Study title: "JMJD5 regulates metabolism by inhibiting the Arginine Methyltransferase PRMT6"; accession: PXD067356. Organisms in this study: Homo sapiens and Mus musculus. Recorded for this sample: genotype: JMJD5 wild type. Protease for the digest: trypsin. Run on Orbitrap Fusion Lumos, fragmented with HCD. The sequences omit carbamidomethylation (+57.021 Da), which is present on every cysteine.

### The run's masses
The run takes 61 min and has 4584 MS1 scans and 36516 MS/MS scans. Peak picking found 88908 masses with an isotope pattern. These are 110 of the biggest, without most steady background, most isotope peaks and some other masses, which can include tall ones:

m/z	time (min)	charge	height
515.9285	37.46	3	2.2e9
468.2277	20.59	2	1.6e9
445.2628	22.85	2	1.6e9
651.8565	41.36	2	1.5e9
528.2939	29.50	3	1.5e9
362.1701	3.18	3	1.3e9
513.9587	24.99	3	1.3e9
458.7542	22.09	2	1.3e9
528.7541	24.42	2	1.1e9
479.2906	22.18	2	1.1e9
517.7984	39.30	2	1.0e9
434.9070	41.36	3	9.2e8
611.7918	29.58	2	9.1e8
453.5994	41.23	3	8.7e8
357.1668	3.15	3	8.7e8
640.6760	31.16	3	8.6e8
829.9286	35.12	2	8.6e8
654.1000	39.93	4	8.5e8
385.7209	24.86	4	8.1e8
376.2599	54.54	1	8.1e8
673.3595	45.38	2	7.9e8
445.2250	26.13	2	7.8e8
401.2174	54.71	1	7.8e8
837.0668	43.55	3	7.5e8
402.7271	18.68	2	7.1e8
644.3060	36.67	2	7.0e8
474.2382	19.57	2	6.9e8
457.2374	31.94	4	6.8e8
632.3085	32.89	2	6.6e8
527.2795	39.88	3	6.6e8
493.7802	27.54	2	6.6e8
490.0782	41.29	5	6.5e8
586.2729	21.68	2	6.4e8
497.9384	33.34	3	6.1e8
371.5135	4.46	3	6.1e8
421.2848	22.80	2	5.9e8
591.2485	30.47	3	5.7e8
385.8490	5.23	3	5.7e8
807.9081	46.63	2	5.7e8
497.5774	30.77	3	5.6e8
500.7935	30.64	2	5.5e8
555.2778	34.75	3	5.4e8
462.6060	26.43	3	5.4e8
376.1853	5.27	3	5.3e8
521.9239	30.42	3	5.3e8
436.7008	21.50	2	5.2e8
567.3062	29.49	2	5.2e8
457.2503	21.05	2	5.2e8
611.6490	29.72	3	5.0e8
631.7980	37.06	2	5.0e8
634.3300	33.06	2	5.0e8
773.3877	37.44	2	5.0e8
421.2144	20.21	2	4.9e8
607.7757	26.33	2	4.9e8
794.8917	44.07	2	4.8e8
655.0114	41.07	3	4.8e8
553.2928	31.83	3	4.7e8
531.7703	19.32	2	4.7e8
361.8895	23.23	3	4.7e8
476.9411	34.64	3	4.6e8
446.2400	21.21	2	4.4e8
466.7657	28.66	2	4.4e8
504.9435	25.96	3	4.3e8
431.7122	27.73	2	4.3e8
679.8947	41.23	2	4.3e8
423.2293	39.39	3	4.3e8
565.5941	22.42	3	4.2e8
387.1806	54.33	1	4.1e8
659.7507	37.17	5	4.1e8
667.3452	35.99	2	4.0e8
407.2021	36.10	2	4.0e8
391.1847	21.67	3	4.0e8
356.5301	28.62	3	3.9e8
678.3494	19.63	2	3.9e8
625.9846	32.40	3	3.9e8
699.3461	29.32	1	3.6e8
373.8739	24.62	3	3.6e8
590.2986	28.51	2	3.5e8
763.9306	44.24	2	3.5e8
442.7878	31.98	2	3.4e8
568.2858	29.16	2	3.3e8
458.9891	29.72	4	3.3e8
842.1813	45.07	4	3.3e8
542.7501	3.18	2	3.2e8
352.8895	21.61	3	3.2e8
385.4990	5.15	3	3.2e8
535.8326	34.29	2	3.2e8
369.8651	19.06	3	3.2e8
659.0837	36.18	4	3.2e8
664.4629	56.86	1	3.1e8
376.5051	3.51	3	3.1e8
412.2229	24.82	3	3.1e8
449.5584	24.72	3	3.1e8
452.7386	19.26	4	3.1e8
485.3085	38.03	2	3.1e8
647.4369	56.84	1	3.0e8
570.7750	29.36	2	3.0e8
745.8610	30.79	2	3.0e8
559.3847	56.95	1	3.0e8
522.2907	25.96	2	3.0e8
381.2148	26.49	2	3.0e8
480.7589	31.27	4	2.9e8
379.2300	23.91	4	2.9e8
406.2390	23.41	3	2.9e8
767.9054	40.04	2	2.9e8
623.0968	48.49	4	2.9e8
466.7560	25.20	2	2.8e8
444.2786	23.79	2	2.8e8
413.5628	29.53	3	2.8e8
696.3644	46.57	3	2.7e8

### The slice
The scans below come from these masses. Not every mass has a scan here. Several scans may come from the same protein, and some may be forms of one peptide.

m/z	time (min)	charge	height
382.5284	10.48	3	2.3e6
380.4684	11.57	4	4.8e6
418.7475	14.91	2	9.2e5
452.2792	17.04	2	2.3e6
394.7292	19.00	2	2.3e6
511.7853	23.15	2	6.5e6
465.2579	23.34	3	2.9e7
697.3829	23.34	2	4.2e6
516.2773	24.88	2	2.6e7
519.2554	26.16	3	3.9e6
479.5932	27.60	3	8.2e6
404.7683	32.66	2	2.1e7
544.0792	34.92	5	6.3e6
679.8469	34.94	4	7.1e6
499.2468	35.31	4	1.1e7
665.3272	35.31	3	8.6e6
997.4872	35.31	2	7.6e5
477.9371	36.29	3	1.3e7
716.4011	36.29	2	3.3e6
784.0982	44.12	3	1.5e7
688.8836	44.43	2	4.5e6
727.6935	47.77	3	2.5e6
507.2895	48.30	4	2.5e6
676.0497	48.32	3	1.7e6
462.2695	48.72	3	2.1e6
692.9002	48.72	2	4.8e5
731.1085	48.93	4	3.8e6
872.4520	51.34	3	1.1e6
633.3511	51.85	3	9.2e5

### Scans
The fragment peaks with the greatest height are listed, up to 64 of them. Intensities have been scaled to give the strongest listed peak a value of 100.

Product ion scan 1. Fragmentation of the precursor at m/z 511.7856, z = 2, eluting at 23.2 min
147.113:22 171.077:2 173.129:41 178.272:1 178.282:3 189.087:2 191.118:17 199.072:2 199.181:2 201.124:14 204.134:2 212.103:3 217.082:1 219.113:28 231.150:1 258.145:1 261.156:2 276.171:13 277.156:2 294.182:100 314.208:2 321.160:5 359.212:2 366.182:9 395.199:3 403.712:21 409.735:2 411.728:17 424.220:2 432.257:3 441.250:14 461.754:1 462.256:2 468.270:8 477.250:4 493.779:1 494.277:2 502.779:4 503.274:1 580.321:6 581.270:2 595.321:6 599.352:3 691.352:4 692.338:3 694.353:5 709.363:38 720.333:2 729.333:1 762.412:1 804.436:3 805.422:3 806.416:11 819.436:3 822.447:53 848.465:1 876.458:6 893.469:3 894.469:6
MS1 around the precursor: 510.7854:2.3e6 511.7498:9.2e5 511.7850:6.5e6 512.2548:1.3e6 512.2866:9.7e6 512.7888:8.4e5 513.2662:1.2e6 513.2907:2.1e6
Annotated peaks: 147.113 is y1, 204.134 is y2, 261.156 is y3, 424.220 is y4, 580.321 is y5, 709.363 is y6, 822.447 is y7, 411.728 is y7²⁺, 468.270 is y8²⁺, 201.124 is b2, 314.208 is b3, 599.352 is b5, 762.412 is b6, 819.436 is b7, 876.458 is b8, 691.352 is y6-H2O, 692.338 is y6-NH3, 804.436 is y7-H2O, 805.422 is y7-NH3, 173.129 is a2, 848.465 is a8, 502.779 is parent-H2O²⁺, 503.274 is parent-NH3²⁺
Assignment: SLIERYGGK (99%)
Protein: Replication factor C subunit 1 (RFC1, P35251)

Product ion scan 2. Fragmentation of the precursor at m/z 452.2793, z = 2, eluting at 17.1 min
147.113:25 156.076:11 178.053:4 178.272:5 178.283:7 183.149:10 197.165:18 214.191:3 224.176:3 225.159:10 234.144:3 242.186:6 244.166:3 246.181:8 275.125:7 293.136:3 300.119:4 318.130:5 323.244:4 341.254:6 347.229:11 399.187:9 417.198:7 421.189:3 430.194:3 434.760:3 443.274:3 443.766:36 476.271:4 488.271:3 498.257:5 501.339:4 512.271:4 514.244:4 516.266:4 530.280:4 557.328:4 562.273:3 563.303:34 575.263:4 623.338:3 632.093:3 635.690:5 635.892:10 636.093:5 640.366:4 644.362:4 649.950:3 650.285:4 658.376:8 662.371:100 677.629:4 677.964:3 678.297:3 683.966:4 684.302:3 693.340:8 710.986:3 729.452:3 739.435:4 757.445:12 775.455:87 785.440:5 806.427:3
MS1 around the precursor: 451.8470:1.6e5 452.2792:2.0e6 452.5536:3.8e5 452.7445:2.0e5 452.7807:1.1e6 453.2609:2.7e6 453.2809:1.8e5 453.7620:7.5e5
Annotated peaks: 147.113 is y1, 246.181 is y2, 347.229 is y3, 476.271 is y4, 563.303 is y5, 662.371 is y6, 775.455 is y7, 242.186 is b2, 341.254 is b3, 557.328 is b5, 658.376 is b6, 757.445 is b7, 644.362 is y6-H2O, 224.176 is b2-H2O, 225.159 is b2-NH3, 323.244 is b3-H2O, 640.366 is b6-H2O, 739.435 is b7-H2O, 214.191 is a2, 729.452 is a7, 443.274 is parent-H2O²⁺, 443.766 is parent-NH3²⁺, 300.119 is internal SET-H2O, 318.130 is internal SET, 417.198 is internal VSET
Assignment: KLVSETVK (99%)
Protein: Replication factor C subunit 1 (RFC1, P35251)

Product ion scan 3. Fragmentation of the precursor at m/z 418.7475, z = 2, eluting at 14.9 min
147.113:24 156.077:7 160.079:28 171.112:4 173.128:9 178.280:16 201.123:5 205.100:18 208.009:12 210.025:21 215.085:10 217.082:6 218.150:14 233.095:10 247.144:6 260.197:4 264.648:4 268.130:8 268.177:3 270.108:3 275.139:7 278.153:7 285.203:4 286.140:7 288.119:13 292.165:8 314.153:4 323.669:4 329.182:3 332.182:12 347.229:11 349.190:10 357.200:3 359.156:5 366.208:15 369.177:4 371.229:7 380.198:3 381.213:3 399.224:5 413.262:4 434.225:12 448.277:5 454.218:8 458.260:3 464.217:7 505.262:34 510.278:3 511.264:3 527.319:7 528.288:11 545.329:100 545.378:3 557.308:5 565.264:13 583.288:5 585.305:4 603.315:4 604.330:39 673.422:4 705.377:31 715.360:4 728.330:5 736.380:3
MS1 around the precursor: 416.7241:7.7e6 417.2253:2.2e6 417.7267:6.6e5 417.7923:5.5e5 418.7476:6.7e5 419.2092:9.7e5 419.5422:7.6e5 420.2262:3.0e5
Annotated peaks: 147.113 is y1, 260.197 is y2, 347.229 is y3, 448.277 is y4, 545.329 is y5, 673.422 is y6, 292.165 is b2, 527.319 is y5-H2O, 275.139 is b2-NH3, 268.130 is internal PTS-H2O, 286.140 is internal PTS, 399.224 is internal PTSL
Assignment: YKPTSLK (99%)
Protein: Replication factor C subunit 1 (RFC1, P35251)
Probably co-isolated: RKQDYTDAMK/3 at m/z 419.21, with 278.153 is y2, 285.203 is b2, 349.190 is y3, 413.262 is b3, 464.217 is y4, 528.288 is b4, 565.264 is y5, 728.330 is y6

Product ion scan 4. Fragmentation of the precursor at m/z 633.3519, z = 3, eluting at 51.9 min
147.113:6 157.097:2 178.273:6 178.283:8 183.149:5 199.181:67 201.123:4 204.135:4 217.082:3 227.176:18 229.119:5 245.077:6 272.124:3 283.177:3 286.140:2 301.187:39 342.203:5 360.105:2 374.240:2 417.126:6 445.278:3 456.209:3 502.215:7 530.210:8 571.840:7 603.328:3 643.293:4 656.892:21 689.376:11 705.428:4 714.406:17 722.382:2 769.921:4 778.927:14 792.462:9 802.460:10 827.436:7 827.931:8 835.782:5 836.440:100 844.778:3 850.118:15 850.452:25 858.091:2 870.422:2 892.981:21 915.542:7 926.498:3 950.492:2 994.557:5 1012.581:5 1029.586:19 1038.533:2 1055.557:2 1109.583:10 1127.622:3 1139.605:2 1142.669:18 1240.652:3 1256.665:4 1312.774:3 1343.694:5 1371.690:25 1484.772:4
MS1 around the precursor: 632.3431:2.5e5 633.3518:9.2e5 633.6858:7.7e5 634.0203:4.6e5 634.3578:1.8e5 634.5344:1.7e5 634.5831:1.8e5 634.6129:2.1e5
Annotated peaks: 147.113 is y1, 204.135 is y2, 301.187 is y3, 689.376 is y6, 802.460 is y7, 915.542 is y8, 1029.586 is y9, 1142.669 is y10, 571.840 is y10²⁺, 1312.774 is y12, 656.892 is y12²⁺, 714.406 is y13²⁺, 778.927 is y14²⁺, 836.440 is y15²⁺, 892.981 is y16²⁺, 227.176 is b2, 342.203 is b3, 643.293 is b6, 283.177 is y3-H2O, 769.921 is y14-H2O²⁺, 827.436 is y15-H2O²⁺, 827.931 is y15-NH3²⁺, 199.181 is a2, 201.123 is internal ID-CO, 217.082 is internal DE-CO, 229.119 is internal ID, 245.077 is internal DE, 286.140 is internal DGL, 360.105 is internal DED, 417.126 is internal DEDG
Assignment: IIDEDGLLNLIRTMPGK (99%)
Protein: Replication factor C subunit 1 (RFC1, P35251)

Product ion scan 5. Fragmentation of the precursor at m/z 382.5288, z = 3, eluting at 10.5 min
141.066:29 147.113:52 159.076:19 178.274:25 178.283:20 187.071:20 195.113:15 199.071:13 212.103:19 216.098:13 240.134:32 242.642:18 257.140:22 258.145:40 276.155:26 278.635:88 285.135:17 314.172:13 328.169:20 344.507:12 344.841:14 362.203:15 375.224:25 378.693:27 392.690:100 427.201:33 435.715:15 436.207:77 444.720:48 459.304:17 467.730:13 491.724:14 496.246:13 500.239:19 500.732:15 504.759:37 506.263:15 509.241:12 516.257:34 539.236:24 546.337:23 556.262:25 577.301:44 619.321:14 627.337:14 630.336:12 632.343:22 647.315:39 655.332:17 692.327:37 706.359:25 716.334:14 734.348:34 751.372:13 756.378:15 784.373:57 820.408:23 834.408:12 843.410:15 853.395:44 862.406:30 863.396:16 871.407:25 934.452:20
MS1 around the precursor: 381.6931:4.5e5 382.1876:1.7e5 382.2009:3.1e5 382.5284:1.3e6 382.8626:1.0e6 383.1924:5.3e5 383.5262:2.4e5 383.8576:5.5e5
Annotated peaks: 147.113 is y1, 362.203 is y3, 504.759 is y8²⁺, 285.135 is b2, 556.262 is b4, 278.635 is b4²⁺, 655.332 is b5, 328.169 is b5²⁺, 784.373 is b6, 392.690 is b6²⁺, 871.407 is b7, 436.207 is b7²⁺, 500.239 is b8²⁺, 258.145 is y2-NH3, 496.246 is y8-NH3²⁺, 539.236 is b4-NH3, 853.395 is b7-H2O, 427.201 is b7-H2O²⁺, 491.724 is b8-NH3²⁺, 257.140 is a2, 627.337 is a5, 756.378 is a6, 843.410 is a7, 216.098 is internal SQ
Assignment: HFRDVESQK (99%)
Protein: Protein LSM12 (LSM12, Q3MHD2)
Probably co-isolated: IPNNCSGVRK/3 at m/z 382.20, with 459.304 is y4, 546.337 is y5, 820.408 is y7, 934.452 is y8

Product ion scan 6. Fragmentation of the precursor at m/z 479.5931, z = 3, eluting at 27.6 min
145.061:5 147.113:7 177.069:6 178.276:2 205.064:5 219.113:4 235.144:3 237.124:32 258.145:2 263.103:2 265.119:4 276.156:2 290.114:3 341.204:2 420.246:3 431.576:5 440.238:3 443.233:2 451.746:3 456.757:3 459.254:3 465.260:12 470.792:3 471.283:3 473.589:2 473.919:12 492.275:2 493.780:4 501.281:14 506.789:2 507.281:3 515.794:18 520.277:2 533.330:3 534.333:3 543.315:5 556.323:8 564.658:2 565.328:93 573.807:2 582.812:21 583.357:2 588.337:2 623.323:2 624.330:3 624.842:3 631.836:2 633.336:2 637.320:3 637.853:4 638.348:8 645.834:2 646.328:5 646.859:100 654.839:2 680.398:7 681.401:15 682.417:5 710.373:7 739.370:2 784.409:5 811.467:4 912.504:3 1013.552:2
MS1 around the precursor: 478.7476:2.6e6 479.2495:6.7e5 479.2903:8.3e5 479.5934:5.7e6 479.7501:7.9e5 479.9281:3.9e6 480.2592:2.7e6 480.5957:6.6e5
Annotated peaks: 147.113 is y1, 276.156 is y2, 520.277 is y4, 515.794 is y8²⁺, 565.328 is y9²⁺, 646.859 is y10²⁺, 431.576 is y10³⁺, 145.061 is b1, 459.254 is b7²⁺, 645.834 is b10²⁺, 258.145 is y2-H2O, 912.504 is y7-NH3, 456.757 is y7-NH3²⁺, 1013.552 is y8-NH3, 506.789 is y8-H2O²⁺, 507.281 is y8-NH3²⁺, 556.323 is y9-H2O²⁺, 637.853 is y10-H2O²⁺, 638.348 is y10-NH3²⁺, 290.114 is b2-H2O, 637.320 is b10-NH3²⁺, 473.589 is parent-H2O³⁺, 473.919 is parent-NH3³⁺
Assignment: (carb)-TYVTPRRPFEK (90%)
Protein: Small ribosomal subunit protein uS4 (RPS9, P46781)

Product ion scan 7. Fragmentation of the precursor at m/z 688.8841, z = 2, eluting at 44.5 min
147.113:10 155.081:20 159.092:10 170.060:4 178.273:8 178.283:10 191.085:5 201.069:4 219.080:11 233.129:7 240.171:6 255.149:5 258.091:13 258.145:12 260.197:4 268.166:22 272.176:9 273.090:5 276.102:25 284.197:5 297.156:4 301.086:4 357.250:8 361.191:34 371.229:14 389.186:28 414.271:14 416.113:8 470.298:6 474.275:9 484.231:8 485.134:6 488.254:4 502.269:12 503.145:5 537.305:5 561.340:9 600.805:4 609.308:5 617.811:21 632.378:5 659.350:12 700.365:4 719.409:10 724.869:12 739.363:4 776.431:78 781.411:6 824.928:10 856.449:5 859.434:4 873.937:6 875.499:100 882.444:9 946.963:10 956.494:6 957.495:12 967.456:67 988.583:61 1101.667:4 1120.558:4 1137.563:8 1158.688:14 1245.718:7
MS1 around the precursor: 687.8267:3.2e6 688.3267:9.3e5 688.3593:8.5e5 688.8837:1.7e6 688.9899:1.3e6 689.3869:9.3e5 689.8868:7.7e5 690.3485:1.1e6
Annotated peaks: 147.113 is y1, 260.197 is y2, 357.250 is y3, 414.271 is y4, 561.340 is y5, 632.378 is y6, 719.409 is y7, 776.431 is y8, 875.499 is y9, 988.583 is y10, 1101.667 is y11, 1158.688 is y12, 1245.718 is y13, 219.080 is b2, 276.102 is b3, 389.186 is b4, 502.269 is b5, 201.069 is b2-H2O, 258.091 is b3-H2O, 191.085 is a2, 361.191 is a4, 474.275 is a5, 155.081 is internal GP, 258.145 is internal SGL, 268.166 is internal GPI, 284.197 is internal GLI, 371.229 is internal SGLI
Assignment: MSGLIVGSAFGPIK (99%)
Protein: General transcription factor 3C polypeptide 4 (GTF3C4, Q9UKN8)

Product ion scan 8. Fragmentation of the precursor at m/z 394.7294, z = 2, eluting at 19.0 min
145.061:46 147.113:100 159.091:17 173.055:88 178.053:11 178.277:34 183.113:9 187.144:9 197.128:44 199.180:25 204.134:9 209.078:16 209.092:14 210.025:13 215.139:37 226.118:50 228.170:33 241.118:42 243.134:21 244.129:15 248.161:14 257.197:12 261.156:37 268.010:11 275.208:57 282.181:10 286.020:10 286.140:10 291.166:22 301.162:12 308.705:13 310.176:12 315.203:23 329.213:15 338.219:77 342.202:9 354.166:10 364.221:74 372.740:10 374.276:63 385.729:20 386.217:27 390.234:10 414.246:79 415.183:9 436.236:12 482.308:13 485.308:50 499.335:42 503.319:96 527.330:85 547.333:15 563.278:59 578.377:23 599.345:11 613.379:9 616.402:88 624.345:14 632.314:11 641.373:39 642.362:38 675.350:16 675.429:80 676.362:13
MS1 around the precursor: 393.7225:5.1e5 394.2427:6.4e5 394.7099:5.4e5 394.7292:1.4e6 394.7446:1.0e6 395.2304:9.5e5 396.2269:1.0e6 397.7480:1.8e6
Annotated peaks: 147.113 is y1, 275.208 is y2, 390.234 is y3, 503.319 is y4, 616.402 is y5, 308.705 is y5²⁺, 173.055 is b2, 286.140 is b3, 257.197 is y2-H2O, 485.308 is y4-H2O, 145.061 is a2, 386.217 is parent-NH3²⁺, 342.202 is internal ILD
Assignment: DGILDKK (80%); alternatively IGDLDKK (10%)
Protein: Adhesion G protein-coupled receptor B3 (ADGRB3, O60242), if the peptide is right

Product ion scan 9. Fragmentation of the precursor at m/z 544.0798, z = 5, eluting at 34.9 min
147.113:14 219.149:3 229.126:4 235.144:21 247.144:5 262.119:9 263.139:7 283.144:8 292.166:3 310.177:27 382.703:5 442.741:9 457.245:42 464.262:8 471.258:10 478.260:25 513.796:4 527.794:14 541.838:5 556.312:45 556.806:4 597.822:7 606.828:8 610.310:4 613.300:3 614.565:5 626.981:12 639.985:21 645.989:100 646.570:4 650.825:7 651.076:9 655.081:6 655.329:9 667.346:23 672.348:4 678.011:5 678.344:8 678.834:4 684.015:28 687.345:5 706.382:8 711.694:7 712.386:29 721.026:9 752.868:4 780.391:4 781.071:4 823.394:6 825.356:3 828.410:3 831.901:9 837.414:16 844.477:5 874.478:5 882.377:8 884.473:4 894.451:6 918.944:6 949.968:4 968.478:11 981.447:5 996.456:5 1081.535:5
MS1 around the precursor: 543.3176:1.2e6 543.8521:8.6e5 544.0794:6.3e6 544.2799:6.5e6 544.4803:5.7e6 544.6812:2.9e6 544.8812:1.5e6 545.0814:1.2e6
Annotated peaks: 147.113 is y1, 310.177 is y2, 457.245 is y3, 229.126 is y3²⁺, 556.312 is y4, 687.345 is y11²⁺, 752.868 is y12²⁺, 831.901 is y14²⁺, 263.139 is b2, 884.473 is b7, 442.741 is b7²⁺, 478.260 is b8²⁺, 527.794 is b9²⁺, 606.828 is b11²⁺, 672.348 is b12²⁺, 626.981 is b16³⁺, 968.478 is b17²⁺, 645.989 is b17³⁺, 678.344 is b18³⁺, 721.026 is b19³⁺, 292.166 is y2-H2O, 667.346 is y5-NH3, 382.703 is y6-NH3²⁺, 678.834 is y11-NH3²⁺, 823.394 is y14-NH3²⁺, 597.822 is b11-H2O²⁺, 235.144 is a2, 219.149 is internal VF-CO, 247.144 is internal VF
Assignment: VYNTLRHAVGTMYRSEGPQVFYK (99%)
Protein: Mitochondrial thiamine pyrophosphate carrier (SLC25A19, Q9HC21)

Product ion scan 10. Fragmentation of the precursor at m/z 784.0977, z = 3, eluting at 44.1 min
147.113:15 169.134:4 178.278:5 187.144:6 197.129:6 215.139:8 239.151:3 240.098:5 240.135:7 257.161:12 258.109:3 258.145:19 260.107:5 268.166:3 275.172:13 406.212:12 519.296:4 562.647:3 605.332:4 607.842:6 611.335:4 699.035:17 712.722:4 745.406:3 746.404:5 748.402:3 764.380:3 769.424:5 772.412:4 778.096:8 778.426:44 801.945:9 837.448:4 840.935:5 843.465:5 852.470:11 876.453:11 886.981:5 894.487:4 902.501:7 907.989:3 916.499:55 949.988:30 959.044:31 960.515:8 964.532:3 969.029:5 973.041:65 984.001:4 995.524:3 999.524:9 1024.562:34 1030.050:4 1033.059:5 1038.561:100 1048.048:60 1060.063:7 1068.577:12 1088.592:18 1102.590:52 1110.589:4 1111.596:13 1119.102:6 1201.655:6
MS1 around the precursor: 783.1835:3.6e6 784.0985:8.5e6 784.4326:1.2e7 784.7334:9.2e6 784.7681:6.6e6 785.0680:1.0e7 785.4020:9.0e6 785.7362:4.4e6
Annotated peaks: 147.113 is y1, 275.172 is y2, 406.212 is y3, 519.296 is y4, 748.402 is y6, 969.029 is y16²⁺, 1033.059 is y17²⁺, 1068.577 is y18²⁺, 712.722 is y18³⁺, 1119.102 is y19²⁺, 746.404 is y19³⁺, 215.139 is b2, 607.842 is b11²⁺, 745.406 is b13²⁺, 801.945 is b14²⁺, 852.470 is b15²⁺, 916.499 is b16²⁺, 973.041 is b17²⁺, 1038.561 is b18²⁺, 1102.590 is b19²⁺, 257.161 is y2-H2O, 258.145 is y2-NH3, 837.448 is y14-NH3²⁺, 886.981 is y15-NH3²⁺, 960.515 is y16-NH3²⁺, 1060.063 is y18-NH3²⁺, 1110.589 is y19-NH3²⁺, 197.129 is b2-H2O, 268.166 is b3-H2O, 907.989 is b16-NH3²⁺, 964.532 is b17-NH3²⁺, 1030.050 is b18-NH3²⁺, 187.144 is a2, 778.096 is parent-H2O³⁺, 778.426 is parent-NH3³⁺, 260.107 is internal MQ
Assignment: LTAQFVARNGRQFLTQLMQK (99%)
Protein: Splicing factor 3A subunit 1 (SF3A1, Q15459)

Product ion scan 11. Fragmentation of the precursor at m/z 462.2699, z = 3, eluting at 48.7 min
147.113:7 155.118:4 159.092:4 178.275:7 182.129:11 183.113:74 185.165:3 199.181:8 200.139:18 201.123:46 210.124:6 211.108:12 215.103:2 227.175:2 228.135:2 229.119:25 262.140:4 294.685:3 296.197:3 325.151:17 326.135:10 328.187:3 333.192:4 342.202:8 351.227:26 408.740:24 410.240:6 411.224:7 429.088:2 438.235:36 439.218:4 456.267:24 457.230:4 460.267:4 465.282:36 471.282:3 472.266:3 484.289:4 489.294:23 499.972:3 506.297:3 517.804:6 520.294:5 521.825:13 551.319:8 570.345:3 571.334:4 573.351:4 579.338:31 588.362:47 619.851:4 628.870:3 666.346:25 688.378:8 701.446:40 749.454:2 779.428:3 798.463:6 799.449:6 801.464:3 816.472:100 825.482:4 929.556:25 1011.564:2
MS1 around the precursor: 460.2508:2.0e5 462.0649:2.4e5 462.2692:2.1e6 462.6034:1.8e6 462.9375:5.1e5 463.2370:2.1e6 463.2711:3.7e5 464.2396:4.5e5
Annotated peaks: 147.113 is y1, 333.192 is y2, 489.294 is y3, 588.362 is y4, 294.685 is y4²⁺, 701.446 is y5, 351.227 is y5²⁺, 816.472 is y6, 408.740 is y6²⁺, 929.556 is y7, 465.282 is y7²⁺, 521.825 is y8²⁺, 579.338 is y9²⁺, 628.870 is y10²⁺, 228.135 is b2, 619.851 is b10²⁺, 471.282 is y3-H2O, 472.266 is y3-NH3, 571.334 is y4-NH3, 798.463 is y6-H2O, 799.449 is y6-NH3, 210.124 is b2-H2O, 211.108 is b2-NH3, 325.151 is b3-H2O, 326.135 is b3-NH3, 438.235 is b4-H2O, 439.218 is b4-NH3, 551.319 is b5-H2O, 666.346 is b6-H2O, 779.428 is b7-H2O, 517.804 is b9-H2O²⁺, 200.139 is a2, 456.267 is parent-H2O³⁺, 199.181 is internal LI-CO, 201.123 is internal DL-CO, 215.103 is internal VD, 227.175 is internal LI, 229.119 is internal DL, 328.187 is internal VDL, 342.202 is internal DLI, 457.230 is internal DLID, 484.289 is internal DLVR, 159.092 is imm W
Assignment: QVDLIDLVRWK (99%)
Protein: General transcription factor 3C polypeptide 4 (GTF3C4, Q9UKN8)

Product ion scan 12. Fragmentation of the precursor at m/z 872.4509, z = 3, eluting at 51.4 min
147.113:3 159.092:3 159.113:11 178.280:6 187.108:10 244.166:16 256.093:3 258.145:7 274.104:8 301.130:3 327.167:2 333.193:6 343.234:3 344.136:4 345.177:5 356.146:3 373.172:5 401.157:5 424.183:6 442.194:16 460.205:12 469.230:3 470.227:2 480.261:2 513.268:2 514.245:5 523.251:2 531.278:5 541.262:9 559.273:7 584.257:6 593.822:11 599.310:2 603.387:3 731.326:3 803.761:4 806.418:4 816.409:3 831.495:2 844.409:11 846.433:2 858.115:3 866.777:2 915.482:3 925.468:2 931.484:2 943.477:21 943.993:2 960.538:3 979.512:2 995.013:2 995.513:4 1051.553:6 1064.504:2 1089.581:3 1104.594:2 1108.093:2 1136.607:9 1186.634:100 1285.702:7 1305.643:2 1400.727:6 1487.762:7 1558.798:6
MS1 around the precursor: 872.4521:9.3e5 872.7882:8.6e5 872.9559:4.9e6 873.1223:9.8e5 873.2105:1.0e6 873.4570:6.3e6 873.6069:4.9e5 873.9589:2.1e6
Annotated peaks: 147.113 is y1, 333.193 is y2, 480.261 is y3, 806.418 is y7, 1064.504 is y9, 1305.643 is y11, 995.013 is y17²⁺, 1051.553 is y18²⁺, 1108.093 is y19²⁺, 1136.607 is y20²⁺, 803.761 is y21³⁺, 344.136 is b2, 401.157 is b3, 514.245 is b4, 599.310 is b10²⁺, 1400.727 is y12-H2O, 925.468 is b16-NH3²⁺, 866.777 is parent-NH3³⁺, 159.092 is imm W, 995.513 is y17²⁺ iso1
Assignment: (carb)-YHGILQASRQILQEEGPTAFWK (85%)
Protein: Mitochondrial thiamine pyrophosphate carrier (SLC25A19, Q9HC21)

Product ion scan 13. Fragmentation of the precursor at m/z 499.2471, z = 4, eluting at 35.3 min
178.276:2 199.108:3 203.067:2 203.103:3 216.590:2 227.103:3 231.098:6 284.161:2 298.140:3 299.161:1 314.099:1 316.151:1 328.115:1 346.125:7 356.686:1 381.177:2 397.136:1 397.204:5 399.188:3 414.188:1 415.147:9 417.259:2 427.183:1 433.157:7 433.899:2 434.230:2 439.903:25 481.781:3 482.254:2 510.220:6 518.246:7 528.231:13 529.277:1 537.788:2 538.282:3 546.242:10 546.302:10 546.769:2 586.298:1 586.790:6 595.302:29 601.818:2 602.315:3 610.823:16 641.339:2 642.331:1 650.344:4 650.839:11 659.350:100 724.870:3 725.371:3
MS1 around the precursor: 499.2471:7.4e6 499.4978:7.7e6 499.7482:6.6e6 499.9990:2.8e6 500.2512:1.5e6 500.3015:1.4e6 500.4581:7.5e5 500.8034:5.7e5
Annotated peaks: 417.259 is y3, 481.781 is y7²⁺, 546.302 is y8²⁺, 610.823 is y9²⁺, 659.350 is y10²⁺, 439.903 is y10³⁺, 724.870 is y11²⁺, 231.098 is b2, 346.125 is b3, 433.157 is b4, 546.242 is b5, 537.788 is y8-NH3²⁺, 601.818 is y9-H2O²⁺, 602.315 is y9-NH3²⁺, 650.344 is y10-H2O²⁺, 650.839 is y10-NH3²⁺, 328.115 is b3-H2O, 415.147 is b4-H2O, 528.231 is b5-H2O, 203.103 is a2, 518.246 is a5, 199.108 is internal PE-CO, 203.067 is internal DS, 227.103 is internal PE, 298.140 is internal DSL-H2O, 316.151 is internal DSL, 725.371 is y11²⁺ iso1
Assignment: TEDSLMPEEEFLRRNK (99%)
Protein: Splicing factor 3A subunit 1 (SF3A1, Q15459)

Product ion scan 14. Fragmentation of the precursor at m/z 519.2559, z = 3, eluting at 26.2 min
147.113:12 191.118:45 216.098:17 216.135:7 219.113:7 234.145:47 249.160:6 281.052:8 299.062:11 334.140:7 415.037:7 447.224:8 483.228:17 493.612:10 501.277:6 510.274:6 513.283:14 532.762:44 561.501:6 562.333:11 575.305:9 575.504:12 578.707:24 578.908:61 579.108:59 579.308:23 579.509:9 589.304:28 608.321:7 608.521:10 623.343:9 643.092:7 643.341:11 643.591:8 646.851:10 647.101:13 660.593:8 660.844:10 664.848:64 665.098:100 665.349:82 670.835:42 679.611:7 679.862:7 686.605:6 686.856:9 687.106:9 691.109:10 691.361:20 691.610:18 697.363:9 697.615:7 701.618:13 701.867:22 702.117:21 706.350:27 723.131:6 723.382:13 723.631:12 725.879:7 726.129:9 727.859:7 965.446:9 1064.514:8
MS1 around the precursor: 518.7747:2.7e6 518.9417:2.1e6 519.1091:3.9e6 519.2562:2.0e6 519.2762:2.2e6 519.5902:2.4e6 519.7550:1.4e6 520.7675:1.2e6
Annotated peaks: 147.113 is y1, 234.145 is y2, 965.446 is y9, 483.228 is y9²⁺, 1064.514 is y10, 532.762 is y10²⁺, 589.304 is y11²⁺, 670.835 is y12²⁺, 727.859 is y13²⁺, 216.098 is b2, 216.135 is y2-H2O
Assignment: TNYLVMGRDSGQSK (99%)
Protein: Replication factor C subunit 1 (RFC1, P35251)

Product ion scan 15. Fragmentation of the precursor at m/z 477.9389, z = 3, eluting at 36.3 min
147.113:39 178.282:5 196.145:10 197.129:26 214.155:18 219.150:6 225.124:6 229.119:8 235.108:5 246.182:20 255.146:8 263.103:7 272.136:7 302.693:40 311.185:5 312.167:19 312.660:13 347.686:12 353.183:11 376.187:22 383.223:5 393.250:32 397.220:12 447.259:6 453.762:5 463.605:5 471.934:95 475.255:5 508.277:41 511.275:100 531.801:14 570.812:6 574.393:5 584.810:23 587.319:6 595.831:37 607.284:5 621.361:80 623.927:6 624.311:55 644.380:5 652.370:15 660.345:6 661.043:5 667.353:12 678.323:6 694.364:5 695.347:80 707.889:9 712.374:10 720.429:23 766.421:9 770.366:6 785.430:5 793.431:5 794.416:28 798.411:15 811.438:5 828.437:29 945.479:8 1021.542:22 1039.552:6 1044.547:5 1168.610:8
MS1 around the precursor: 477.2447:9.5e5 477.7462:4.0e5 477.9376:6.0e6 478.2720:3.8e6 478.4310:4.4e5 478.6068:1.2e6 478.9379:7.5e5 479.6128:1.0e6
Annotated peaks: 147.113 is y1, 246.182 is y2, 393.250 is y3, 197.129 is y3²⁺, 508.277 is y4, 621.361 is y5, 311.185 is y5²⁺, 720.429 is y6, 531.801 is y9²⁺, 595.831 is y10²⁺, 652.370 is y11²⁺, 712.374 is b6, 811.438 is b7, 1039.552 is b9, 587.319 is y10-NH3²⁺, 225.124 is b2-NH3, 353.183 is b3-NH3, 255.146 is b4-NH3²⁺, 624.311 is b5-NH3, 312.167 is b5-H2O²⁺, 312.660 is b5-NH3²⁺, 694.364 is b6-H2O, 695.347 is b6-NH3, 347.686 is b6-H2O²⁺, 793.431 is b7-H2O, 794.416 is b7-NH3, 397.220 is b7-H2O²⁺, 453.762 is b8-H2O²⁺, 1021.542 is b9-H2O, 511.275 is b9-H2O²⁺, 1168.610 is b10-H2O, 584.810 is b10-H2O²⁺, 214.155 is a2, 471.934 is parent-H2O³⁺, 229.119 is internal LD, 235.108 is internal DF-CO, 263.103 is internal DF, 272.136 is internal RD, 376.187 is internal LDF, 475.255 is internal VLDF
Assignment: QIQRDAVLDFVK (99%)
Protein: DISP complex protein LRCH3 (LRCH3, Q96II8)

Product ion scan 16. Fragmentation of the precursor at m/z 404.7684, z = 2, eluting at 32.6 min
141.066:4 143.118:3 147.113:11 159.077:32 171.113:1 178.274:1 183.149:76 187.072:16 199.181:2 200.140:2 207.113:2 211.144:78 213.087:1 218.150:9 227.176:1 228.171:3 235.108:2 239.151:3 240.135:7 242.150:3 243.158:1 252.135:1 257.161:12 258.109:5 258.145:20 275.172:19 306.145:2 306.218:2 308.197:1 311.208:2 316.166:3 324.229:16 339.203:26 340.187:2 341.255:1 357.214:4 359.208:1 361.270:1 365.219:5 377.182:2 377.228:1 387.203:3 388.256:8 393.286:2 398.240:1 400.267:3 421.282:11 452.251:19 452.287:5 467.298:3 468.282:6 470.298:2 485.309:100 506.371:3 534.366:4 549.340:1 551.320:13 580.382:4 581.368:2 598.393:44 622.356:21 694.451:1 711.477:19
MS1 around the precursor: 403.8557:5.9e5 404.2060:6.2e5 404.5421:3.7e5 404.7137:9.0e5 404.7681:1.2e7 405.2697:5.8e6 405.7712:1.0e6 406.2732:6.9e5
Annotated peaks: 147.113 is y1, 275.172 is y2, 388.256 is y3, 485.309 is y4, 243.158 is y4²⁺, 598.393 is y5, 711.477 is y6, 211.144 is b2, 324.229 is b3, 421.282 is b4, 534.366 is b5, 257.161 is y2-H2O, 258.145 is y2-NH3, 467.298 is y4-H2O, 468.282 is y4-NH3, 581.368 is y5-NH3, 694.451 is y6-NH3, 306.218 is b3-H2O, 183.149 is a2, 393.286 is a4, 506.371 is a5, 199.181 is internal LI-CO, 227.176 is internal LI, 242.150 is internal LQ, 339.203 is internal PLQ, 452.287 is internal IPLQ
Assignment: PLIPLQK (90%)

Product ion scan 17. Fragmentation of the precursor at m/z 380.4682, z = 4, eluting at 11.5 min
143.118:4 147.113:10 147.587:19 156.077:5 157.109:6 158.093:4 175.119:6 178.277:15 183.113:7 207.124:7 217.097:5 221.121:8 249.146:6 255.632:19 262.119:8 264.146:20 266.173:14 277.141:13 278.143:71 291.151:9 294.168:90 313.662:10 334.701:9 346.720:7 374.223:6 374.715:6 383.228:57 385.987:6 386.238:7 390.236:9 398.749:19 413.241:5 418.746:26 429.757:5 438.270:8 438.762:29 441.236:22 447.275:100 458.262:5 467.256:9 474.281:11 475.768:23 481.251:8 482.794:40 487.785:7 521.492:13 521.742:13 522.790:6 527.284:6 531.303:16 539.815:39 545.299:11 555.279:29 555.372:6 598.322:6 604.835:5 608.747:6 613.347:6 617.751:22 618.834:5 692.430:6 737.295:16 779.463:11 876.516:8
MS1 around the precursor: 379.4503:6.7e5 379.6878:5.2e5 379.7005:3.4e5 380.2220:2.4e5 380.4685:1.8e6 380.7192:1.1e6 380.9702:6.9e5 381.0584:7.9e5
Annotated peaks: 147.113 is y1, 334.701 is y6²⁺, 398.749 is y7²⁺, 266.173 is y7³⁺, 482.794 is y9²⁺, 555.279 is b5, 278.143 is b5²⁺, 475.768 is b9²⁺, 458.262 is b13³⁺, 779.463 is y7-NH3, 390.236 is y7-NH3²⁺, 474.281 is y9-NH3²⁺, 467.256 is b9-NH3²⁺, 527.284 is a5
Assignment: KEEAPPAKVPEVPK (60%)
Protein: Titin (TTN, Q8WZ42), if the peptide is right

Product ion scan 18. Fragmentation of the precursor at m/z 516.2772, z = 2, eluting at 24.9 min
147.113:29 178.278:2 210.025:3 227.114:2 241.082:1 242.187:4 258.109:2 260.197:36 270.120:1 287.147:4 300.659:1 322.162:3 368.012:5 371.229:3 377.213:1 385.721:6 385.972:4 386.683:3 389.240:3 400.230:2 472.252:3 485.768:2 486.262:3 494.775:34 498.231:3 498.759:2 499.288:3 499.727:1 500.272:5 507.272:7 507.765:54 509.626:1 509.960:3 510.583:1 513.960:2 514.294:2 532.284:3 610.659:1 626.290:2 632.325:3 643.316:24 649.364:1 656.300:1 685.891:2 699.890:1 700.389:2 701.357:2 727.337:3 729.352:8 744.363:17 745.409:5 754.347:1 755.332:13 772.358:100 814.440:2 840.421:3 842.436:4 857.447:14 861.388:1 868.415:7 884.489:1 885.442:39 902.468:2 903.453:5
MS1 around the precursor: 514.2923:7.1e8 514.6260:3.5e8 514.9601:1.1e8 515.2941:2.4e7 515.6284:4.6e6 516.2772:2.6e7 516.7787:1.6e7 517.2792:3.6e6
Annotated peaks: 147.113 is y1, 260.197 is y2, 389.240 is y3, 632.325 is y5, 745.409 is y6, 287.147 is b2, 400.230 is b3, 643.316 is b5, 322.162 is b5²⁺, 772.358 is b6, 386.683 is b6²⁺, 885.442 is b7, 242.187 is y2-H2O, 371.229 is y3-H2O, 499.288 is y4-H2O, 500.272 is y4-NH3, 884.489 is y7-NH3, 270.120 is b2-NH3, 498.231 is b4-NH3, 626.290 is b5-NH3, 754.347 is b6-H2O, 755.332 is b6-NH3, 868.415 is b7-NH3, 744.363 is a6, 857.447 is a7, 507.272 is parent-H2O²⁺, 507.765 is parent-NH3²⁺, 258.109 is internal QE
Assignment: (carb)-SRLDQELK (90%)
Protein: Small ribosomal subunit protein uS4 (RPS9, P46781)

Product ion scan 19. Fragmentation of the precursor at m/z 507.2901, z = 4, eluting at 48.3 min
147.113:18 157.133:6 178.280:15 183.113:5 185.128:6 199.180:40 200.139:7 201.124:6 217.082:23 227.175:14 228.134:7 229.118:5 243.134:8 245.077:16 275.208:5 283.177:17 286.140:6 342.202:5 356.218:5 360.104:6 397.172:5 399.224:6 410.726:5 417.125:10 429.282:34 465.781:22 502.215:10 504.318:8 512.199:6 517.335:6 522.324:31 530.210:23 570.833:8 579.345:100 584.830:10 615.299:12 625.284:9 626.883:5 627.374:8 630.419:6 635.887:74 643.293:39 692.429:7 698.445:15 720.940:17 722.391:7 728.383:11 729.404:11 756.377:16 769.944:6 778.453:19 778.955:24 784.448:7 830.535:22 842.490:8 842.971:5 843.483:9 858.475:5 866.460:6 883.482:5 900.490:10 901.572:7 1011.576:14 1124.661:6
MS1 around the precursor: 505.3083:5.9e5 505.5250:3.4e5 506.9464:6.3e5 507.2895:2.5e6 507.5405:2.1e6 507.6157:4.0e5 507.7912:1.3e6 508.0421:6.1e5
Compared with scan 4, the neutral mass is about 128.10 Da heavier. Recurring here: scan 4's b2, b3, b6 and y1. Shifted by that mass, divided by the ion's charge: that scan's y3 to 429.282 (y4 here), y10²⁺ to 635.887 (y11²⁺ here), y12²⁺ to 720.940 (y13²⁺ here), y13²⁺ to 778.453 (y14²⁺ here), y14²⁺ to 842.971 (y15²⁺ here).
Annotated peaks: 147.113 is y1, 275.208 is y2, 429.282 is y4, 465.781 is y8²⁺, 522.324 is y9²⁺, 579.345 is y10²⁺, 635.887 is y11²⁺, 692.429 is y12²⁺, 720.940 is y13²⁺, 778.453 is y14²⁺, 842.971 is y15²⁺, 900.490 is y16²⁺, 227.175 is b2, 342.202 is b3, 643.293 is b6, 756.377 is b7, 570.833 is y10-NH3²⁺, 626.883 is y11-H2O²⁺, 627.374 is y11-NH3²⁺, 769.944 is y14-NH3²⁺, 625.284 is b6-H2O, 199.180 is a2, 615.299 is a6, 728.383 is a7, 200.139 is internal LN-CO, 201.124 is internal ID-CO, 217.082 is internal DE-CO, 228.134 is internal LN, 229.118 is internal ID, 245.077 is internal DE, 283.177 is internal PGK, 286.140 is internal DGL, 360.104 is internal DED, 399.224 is internal DGLL, 417.125 is internal DEDG, 778.955 is y14²⁺ iso1
Assignment: IIDEDGLLNLIRTMPGKK (99%)
Protein: Replication factor C subunit 1 (RFC1, P35251)

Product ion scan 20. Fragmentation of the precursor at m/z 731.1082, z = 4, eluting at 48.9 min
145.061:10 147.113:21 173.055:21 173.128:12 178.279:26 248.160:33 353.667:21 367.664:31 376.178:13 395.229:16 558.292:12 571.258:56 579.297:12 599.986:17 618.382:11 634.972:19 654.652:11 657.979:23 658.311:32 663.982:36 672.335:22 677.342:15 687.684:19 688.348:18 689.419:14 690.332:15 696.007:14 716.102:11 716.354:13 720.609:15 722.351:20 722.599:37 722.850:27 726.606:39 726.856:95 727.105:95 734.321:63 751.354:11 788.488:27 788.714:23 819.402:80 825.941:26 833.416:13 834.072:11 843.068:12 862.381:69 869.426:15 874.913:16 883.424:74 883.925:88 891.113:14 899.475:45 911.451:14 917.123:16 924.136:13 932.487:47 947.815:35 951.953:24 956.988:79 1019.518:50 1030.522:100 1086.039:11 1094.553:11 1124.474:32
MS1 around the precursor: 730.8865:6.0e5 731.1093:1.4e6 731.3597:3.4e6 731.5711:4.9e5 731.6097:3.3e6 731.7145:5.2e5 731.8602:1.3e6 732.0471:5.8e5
Annotated peaks: 147.113 is y1, 248.160 is y2, 395.229 is y3, 558.292 is y4, 672.335 is y5, 819.402 is y6, 932.487 is y7, 1019.518 is y8, 825.941 is y13²⁺, 899.475 is y14²⁺, 599.986 is y14³⁺, 956.988 is y15²⁺, 1030.522 is y16²⁺, 1094.553 is y17²⁺, 917.123 is y21³⁺, 173.055 is b1, 571.258 is b4, 734.321 is b5, 367.664 is b5²⁺, 862.381 is b6, 1124.474 is b8, 883.424 is b13²⁺, 951.953 is b14²⁺, 634.972 is b14³⁺, 663.982 is b15³⁺, 788.714 is b18³⁺, 843.068 is b19³⁺, 1086.039 is y17-NH3²⁺, 874.913 is b13-NH3²⁺, 145.061 is a1, 726.606 is parent-H2O⁴⁺, 726.856 is parent-NH3⁴⁺, 727.105 is parent-NH3⁴⁺ iso1, 883.925 is b13²⁺ iso1
Assignment: (carb)-EQRNYQFDFLRPQHSLFNYFTK (80%)
Protein: Splicing factor 3A subunit 1 (SF3A1, Q15459), if the peptide is right

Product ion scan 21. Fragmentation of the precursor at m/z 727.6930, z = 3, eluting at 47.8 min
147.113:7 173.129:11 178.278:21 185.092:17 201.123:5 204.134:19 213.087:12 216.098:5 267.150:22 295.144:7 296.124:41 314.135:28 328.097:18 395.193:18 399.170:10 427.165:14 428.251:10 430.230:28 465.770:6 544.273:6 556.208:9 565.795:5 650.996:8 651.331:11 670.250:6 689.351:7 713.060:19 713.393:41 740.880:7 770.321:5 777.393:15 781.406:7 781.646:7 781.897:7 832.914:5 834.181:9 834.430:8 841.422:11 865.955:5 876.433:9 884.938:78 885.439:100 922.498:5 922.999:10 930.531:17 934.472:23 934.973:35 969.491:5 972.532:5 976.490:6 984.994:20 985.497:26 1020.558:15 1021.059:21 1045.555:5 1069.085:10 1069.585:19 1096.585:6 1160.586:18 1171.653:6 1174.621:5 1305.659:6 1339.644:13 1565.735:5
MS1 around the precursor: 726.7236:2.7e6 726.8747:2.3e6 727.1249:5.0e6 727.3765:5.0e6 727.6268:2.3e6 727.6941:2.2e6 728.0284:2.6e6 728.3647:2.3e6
Annotated peaks: 147.113 is y1, 204.134 is y2, 430.230 is y4, 544.273 is y5, 1174.621 is y10, 1305.659 is y11, 777.393 is y13²⁺, 841.422 is y14²⁺, 884.938 is y15²⁺, 934.472 is y16²⁺, 984.994 is y17²⁺, 689.351 is y18³⁺, 213.087 is b2, 314.135 is b3, 876.433 is b15²⁺, 832.914 is y14-NH3²⁺, 976.490 is y17-NH3²⁺, 296.124 is b3-H2O, 395.193 is b4-H2O, 185.092 is a2, 885.439 is y15²⁺ iso1, 934.973 is y16²⁺ iso1, 985.497 is y17²⁺ iso1
Assignment: DPTVSQTFMLDRVFNPEGK (99%)
Protein: General transcription factor 3C polypeptide 4 (GTF3C4, Q9UKN8)

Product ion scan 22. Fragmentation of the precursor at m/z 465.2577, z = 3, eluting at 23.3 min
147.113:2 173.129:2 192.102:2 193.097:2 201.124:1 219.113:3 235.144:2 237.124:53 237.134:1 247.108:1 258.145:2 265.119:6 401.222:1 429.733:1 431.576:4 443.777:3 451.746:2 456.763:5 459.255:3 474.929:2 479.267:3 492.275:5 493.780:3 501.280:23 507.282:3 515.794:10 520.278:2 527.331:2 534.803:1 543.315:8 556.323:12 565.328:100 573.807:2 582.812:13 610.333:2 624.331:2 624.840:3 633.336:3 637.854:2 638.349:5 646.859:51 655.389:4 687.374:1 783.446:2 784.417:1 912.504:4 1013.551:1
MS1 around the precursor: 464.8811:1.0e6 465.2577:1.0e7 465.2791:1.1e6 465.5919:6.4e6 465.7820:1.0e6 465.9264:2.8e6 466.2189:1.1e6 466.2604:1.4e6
Compared with scan 6, this peptide measures about 43.01 Da lighter. Recurring here: that scan's y1, y4, y8²⁺, y9²⁺, y10²⁺ and y10³⁺. Shifted by that mass, divided by the ion's charge: that scan's b10²⁺ to 624.331.
Annotated peaks: 147.113 is y1, 520.278 is y4, 515.794 is y8²⁺, 565.328 is y9²⁺, 646.859 is y10²⁺, 431.576 is y10³⁺, 265.119 is b2, 624.331 is b10²⁺, 258.145 is y2-H2O, 912.504 is y7-NH3, 1013.551 is y8-NH3, 507.282 is y8-NH3²⁺, 556.323 is y9-H2O²⁺, 637.854 is y10-H2O²⁺, 638.349 is y10-NH3²⁺, 247.108 is b2-H2O, 237.124 is a2, 459.255 is parent-H2O³⁺, 173.129 is internal VT-CO, 201.124 is internal VT
Assignment: TYVTPRRPFEK (99%)
Protein: Small ribosomal subunit protein uS4 (RPS9, P46781)

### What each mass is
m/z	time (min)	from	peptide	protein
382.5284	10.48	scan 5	HFRDVESQK	LSM12
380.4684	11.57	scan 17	KEEAPPAKVPEVPK (uncertain)	TTN, if the peptide is right
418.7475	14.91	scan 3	YKPTSLK	RFC1
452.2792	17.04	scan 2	KLVSETVK	RFC1
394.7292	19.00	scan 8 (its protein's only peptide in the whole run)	DGILDKK (uncertain)	ADGRB3, if the peptide is right (rests on one peptide)
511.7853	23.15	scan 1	SLIERYGGK	RFC1
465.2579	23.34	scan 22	TYVTPRRPFEK	RPS9
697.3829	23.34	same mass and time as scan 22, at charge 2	TYVTPRRPFEK	RPS9
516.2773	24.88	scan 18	(carb)-SRLDQELK	RPS9
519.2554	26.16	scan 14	TNYLVMGRDSGQSK	RFC1
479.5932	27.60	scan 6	(carb)-TYVTPRRPFEK	RPS9
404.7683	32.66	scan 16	PLIPLQK	-
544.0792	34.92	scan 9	VYNTLRHAVGTMYRSEGPQVFYK	SLC25A19
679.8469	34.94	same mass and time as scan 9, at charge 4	VYNTLRHAVGTMYRSEGPQVFYK	SLC25A19
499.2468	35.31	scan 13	TEDSLMPEEEFLRRNK	SF3A1
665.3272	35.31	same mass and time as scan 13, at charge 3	TEDSLMPEEEFLRRNK	SF3A1
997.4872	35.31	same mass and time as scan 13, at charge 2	TEDSLMPEEEFLRRNK	SF3A1
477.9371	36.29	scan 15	QIQRDAVLDFVK	LRCH3
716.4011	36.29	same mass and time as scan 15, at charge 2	QIQRDAVLDFVK	LRCH3
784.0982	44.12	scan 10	LTAQFVARNGRQFLTQLMQK	SF3A1
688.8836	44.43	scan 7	MSGLIVGSAFGPIK	GTF3C4
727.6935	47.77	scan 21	DPTVSQTFMLDRVFNPEGK	GTF3C4
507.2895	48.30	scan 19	IIDEDGLLNLIRTMPGKK	RFC1
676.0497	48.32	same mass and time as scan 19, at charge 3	IIDEDGLLNLIRTMPGKK	RFC1
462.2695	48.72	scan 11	QVDLIDLVRWK	GTF3C4
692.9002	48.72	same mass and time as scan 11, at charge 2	QVDLIDLVRWK	GTF3C4
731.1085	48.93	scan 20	(carb)-EQRNYQFDFLRPQHSLFNYFTK (uncertain)	SF3A1, if the peptide is right
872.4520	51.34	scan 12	(carb)-YHGILQASRQILQEEGPTAFWK	SLC25A19
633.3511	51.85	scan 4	IIDEDGLLNLIRTMPGK	RFC1

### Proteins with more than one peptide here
- Scans 1, 2, 3, 4, 14 and 19: 6 peptides of Replication factor C subunit 1 (RFC1, P35251). These scans cover residues 15-22, 428-436, 445-458, 469-486 and 590-596 of its 1148 residues.
- Scans 6, 18 and 22: 2 peptides of Small ribosomal subunit protein uS4 (RPS9, P46781). These scans cover residues 12-30 of its 194 residues.
- Scans 7, 11 and 21: 3 peptides of General transcription factor 3C polypeptide 4 (GTF3C4, Q9UKN8). These scans cover residues 138-156, 328-341 and 536-546 of its 822 residues.
- Scans 9 and 12: 2 peptides of Mitochondrial thiamine pyrophosphate carrier (SLC25A19, Q9HC21). These scans cover residues 59-80 and 154-176 of its 320 residues.
- Scans 10 and 13: 2 peptides of Splicing factor 3A subunit 1 (SF3A1, Q15459). These scans cover residues 169-188 and 687-702 of its 793 residues. Scan 20 may belong here too.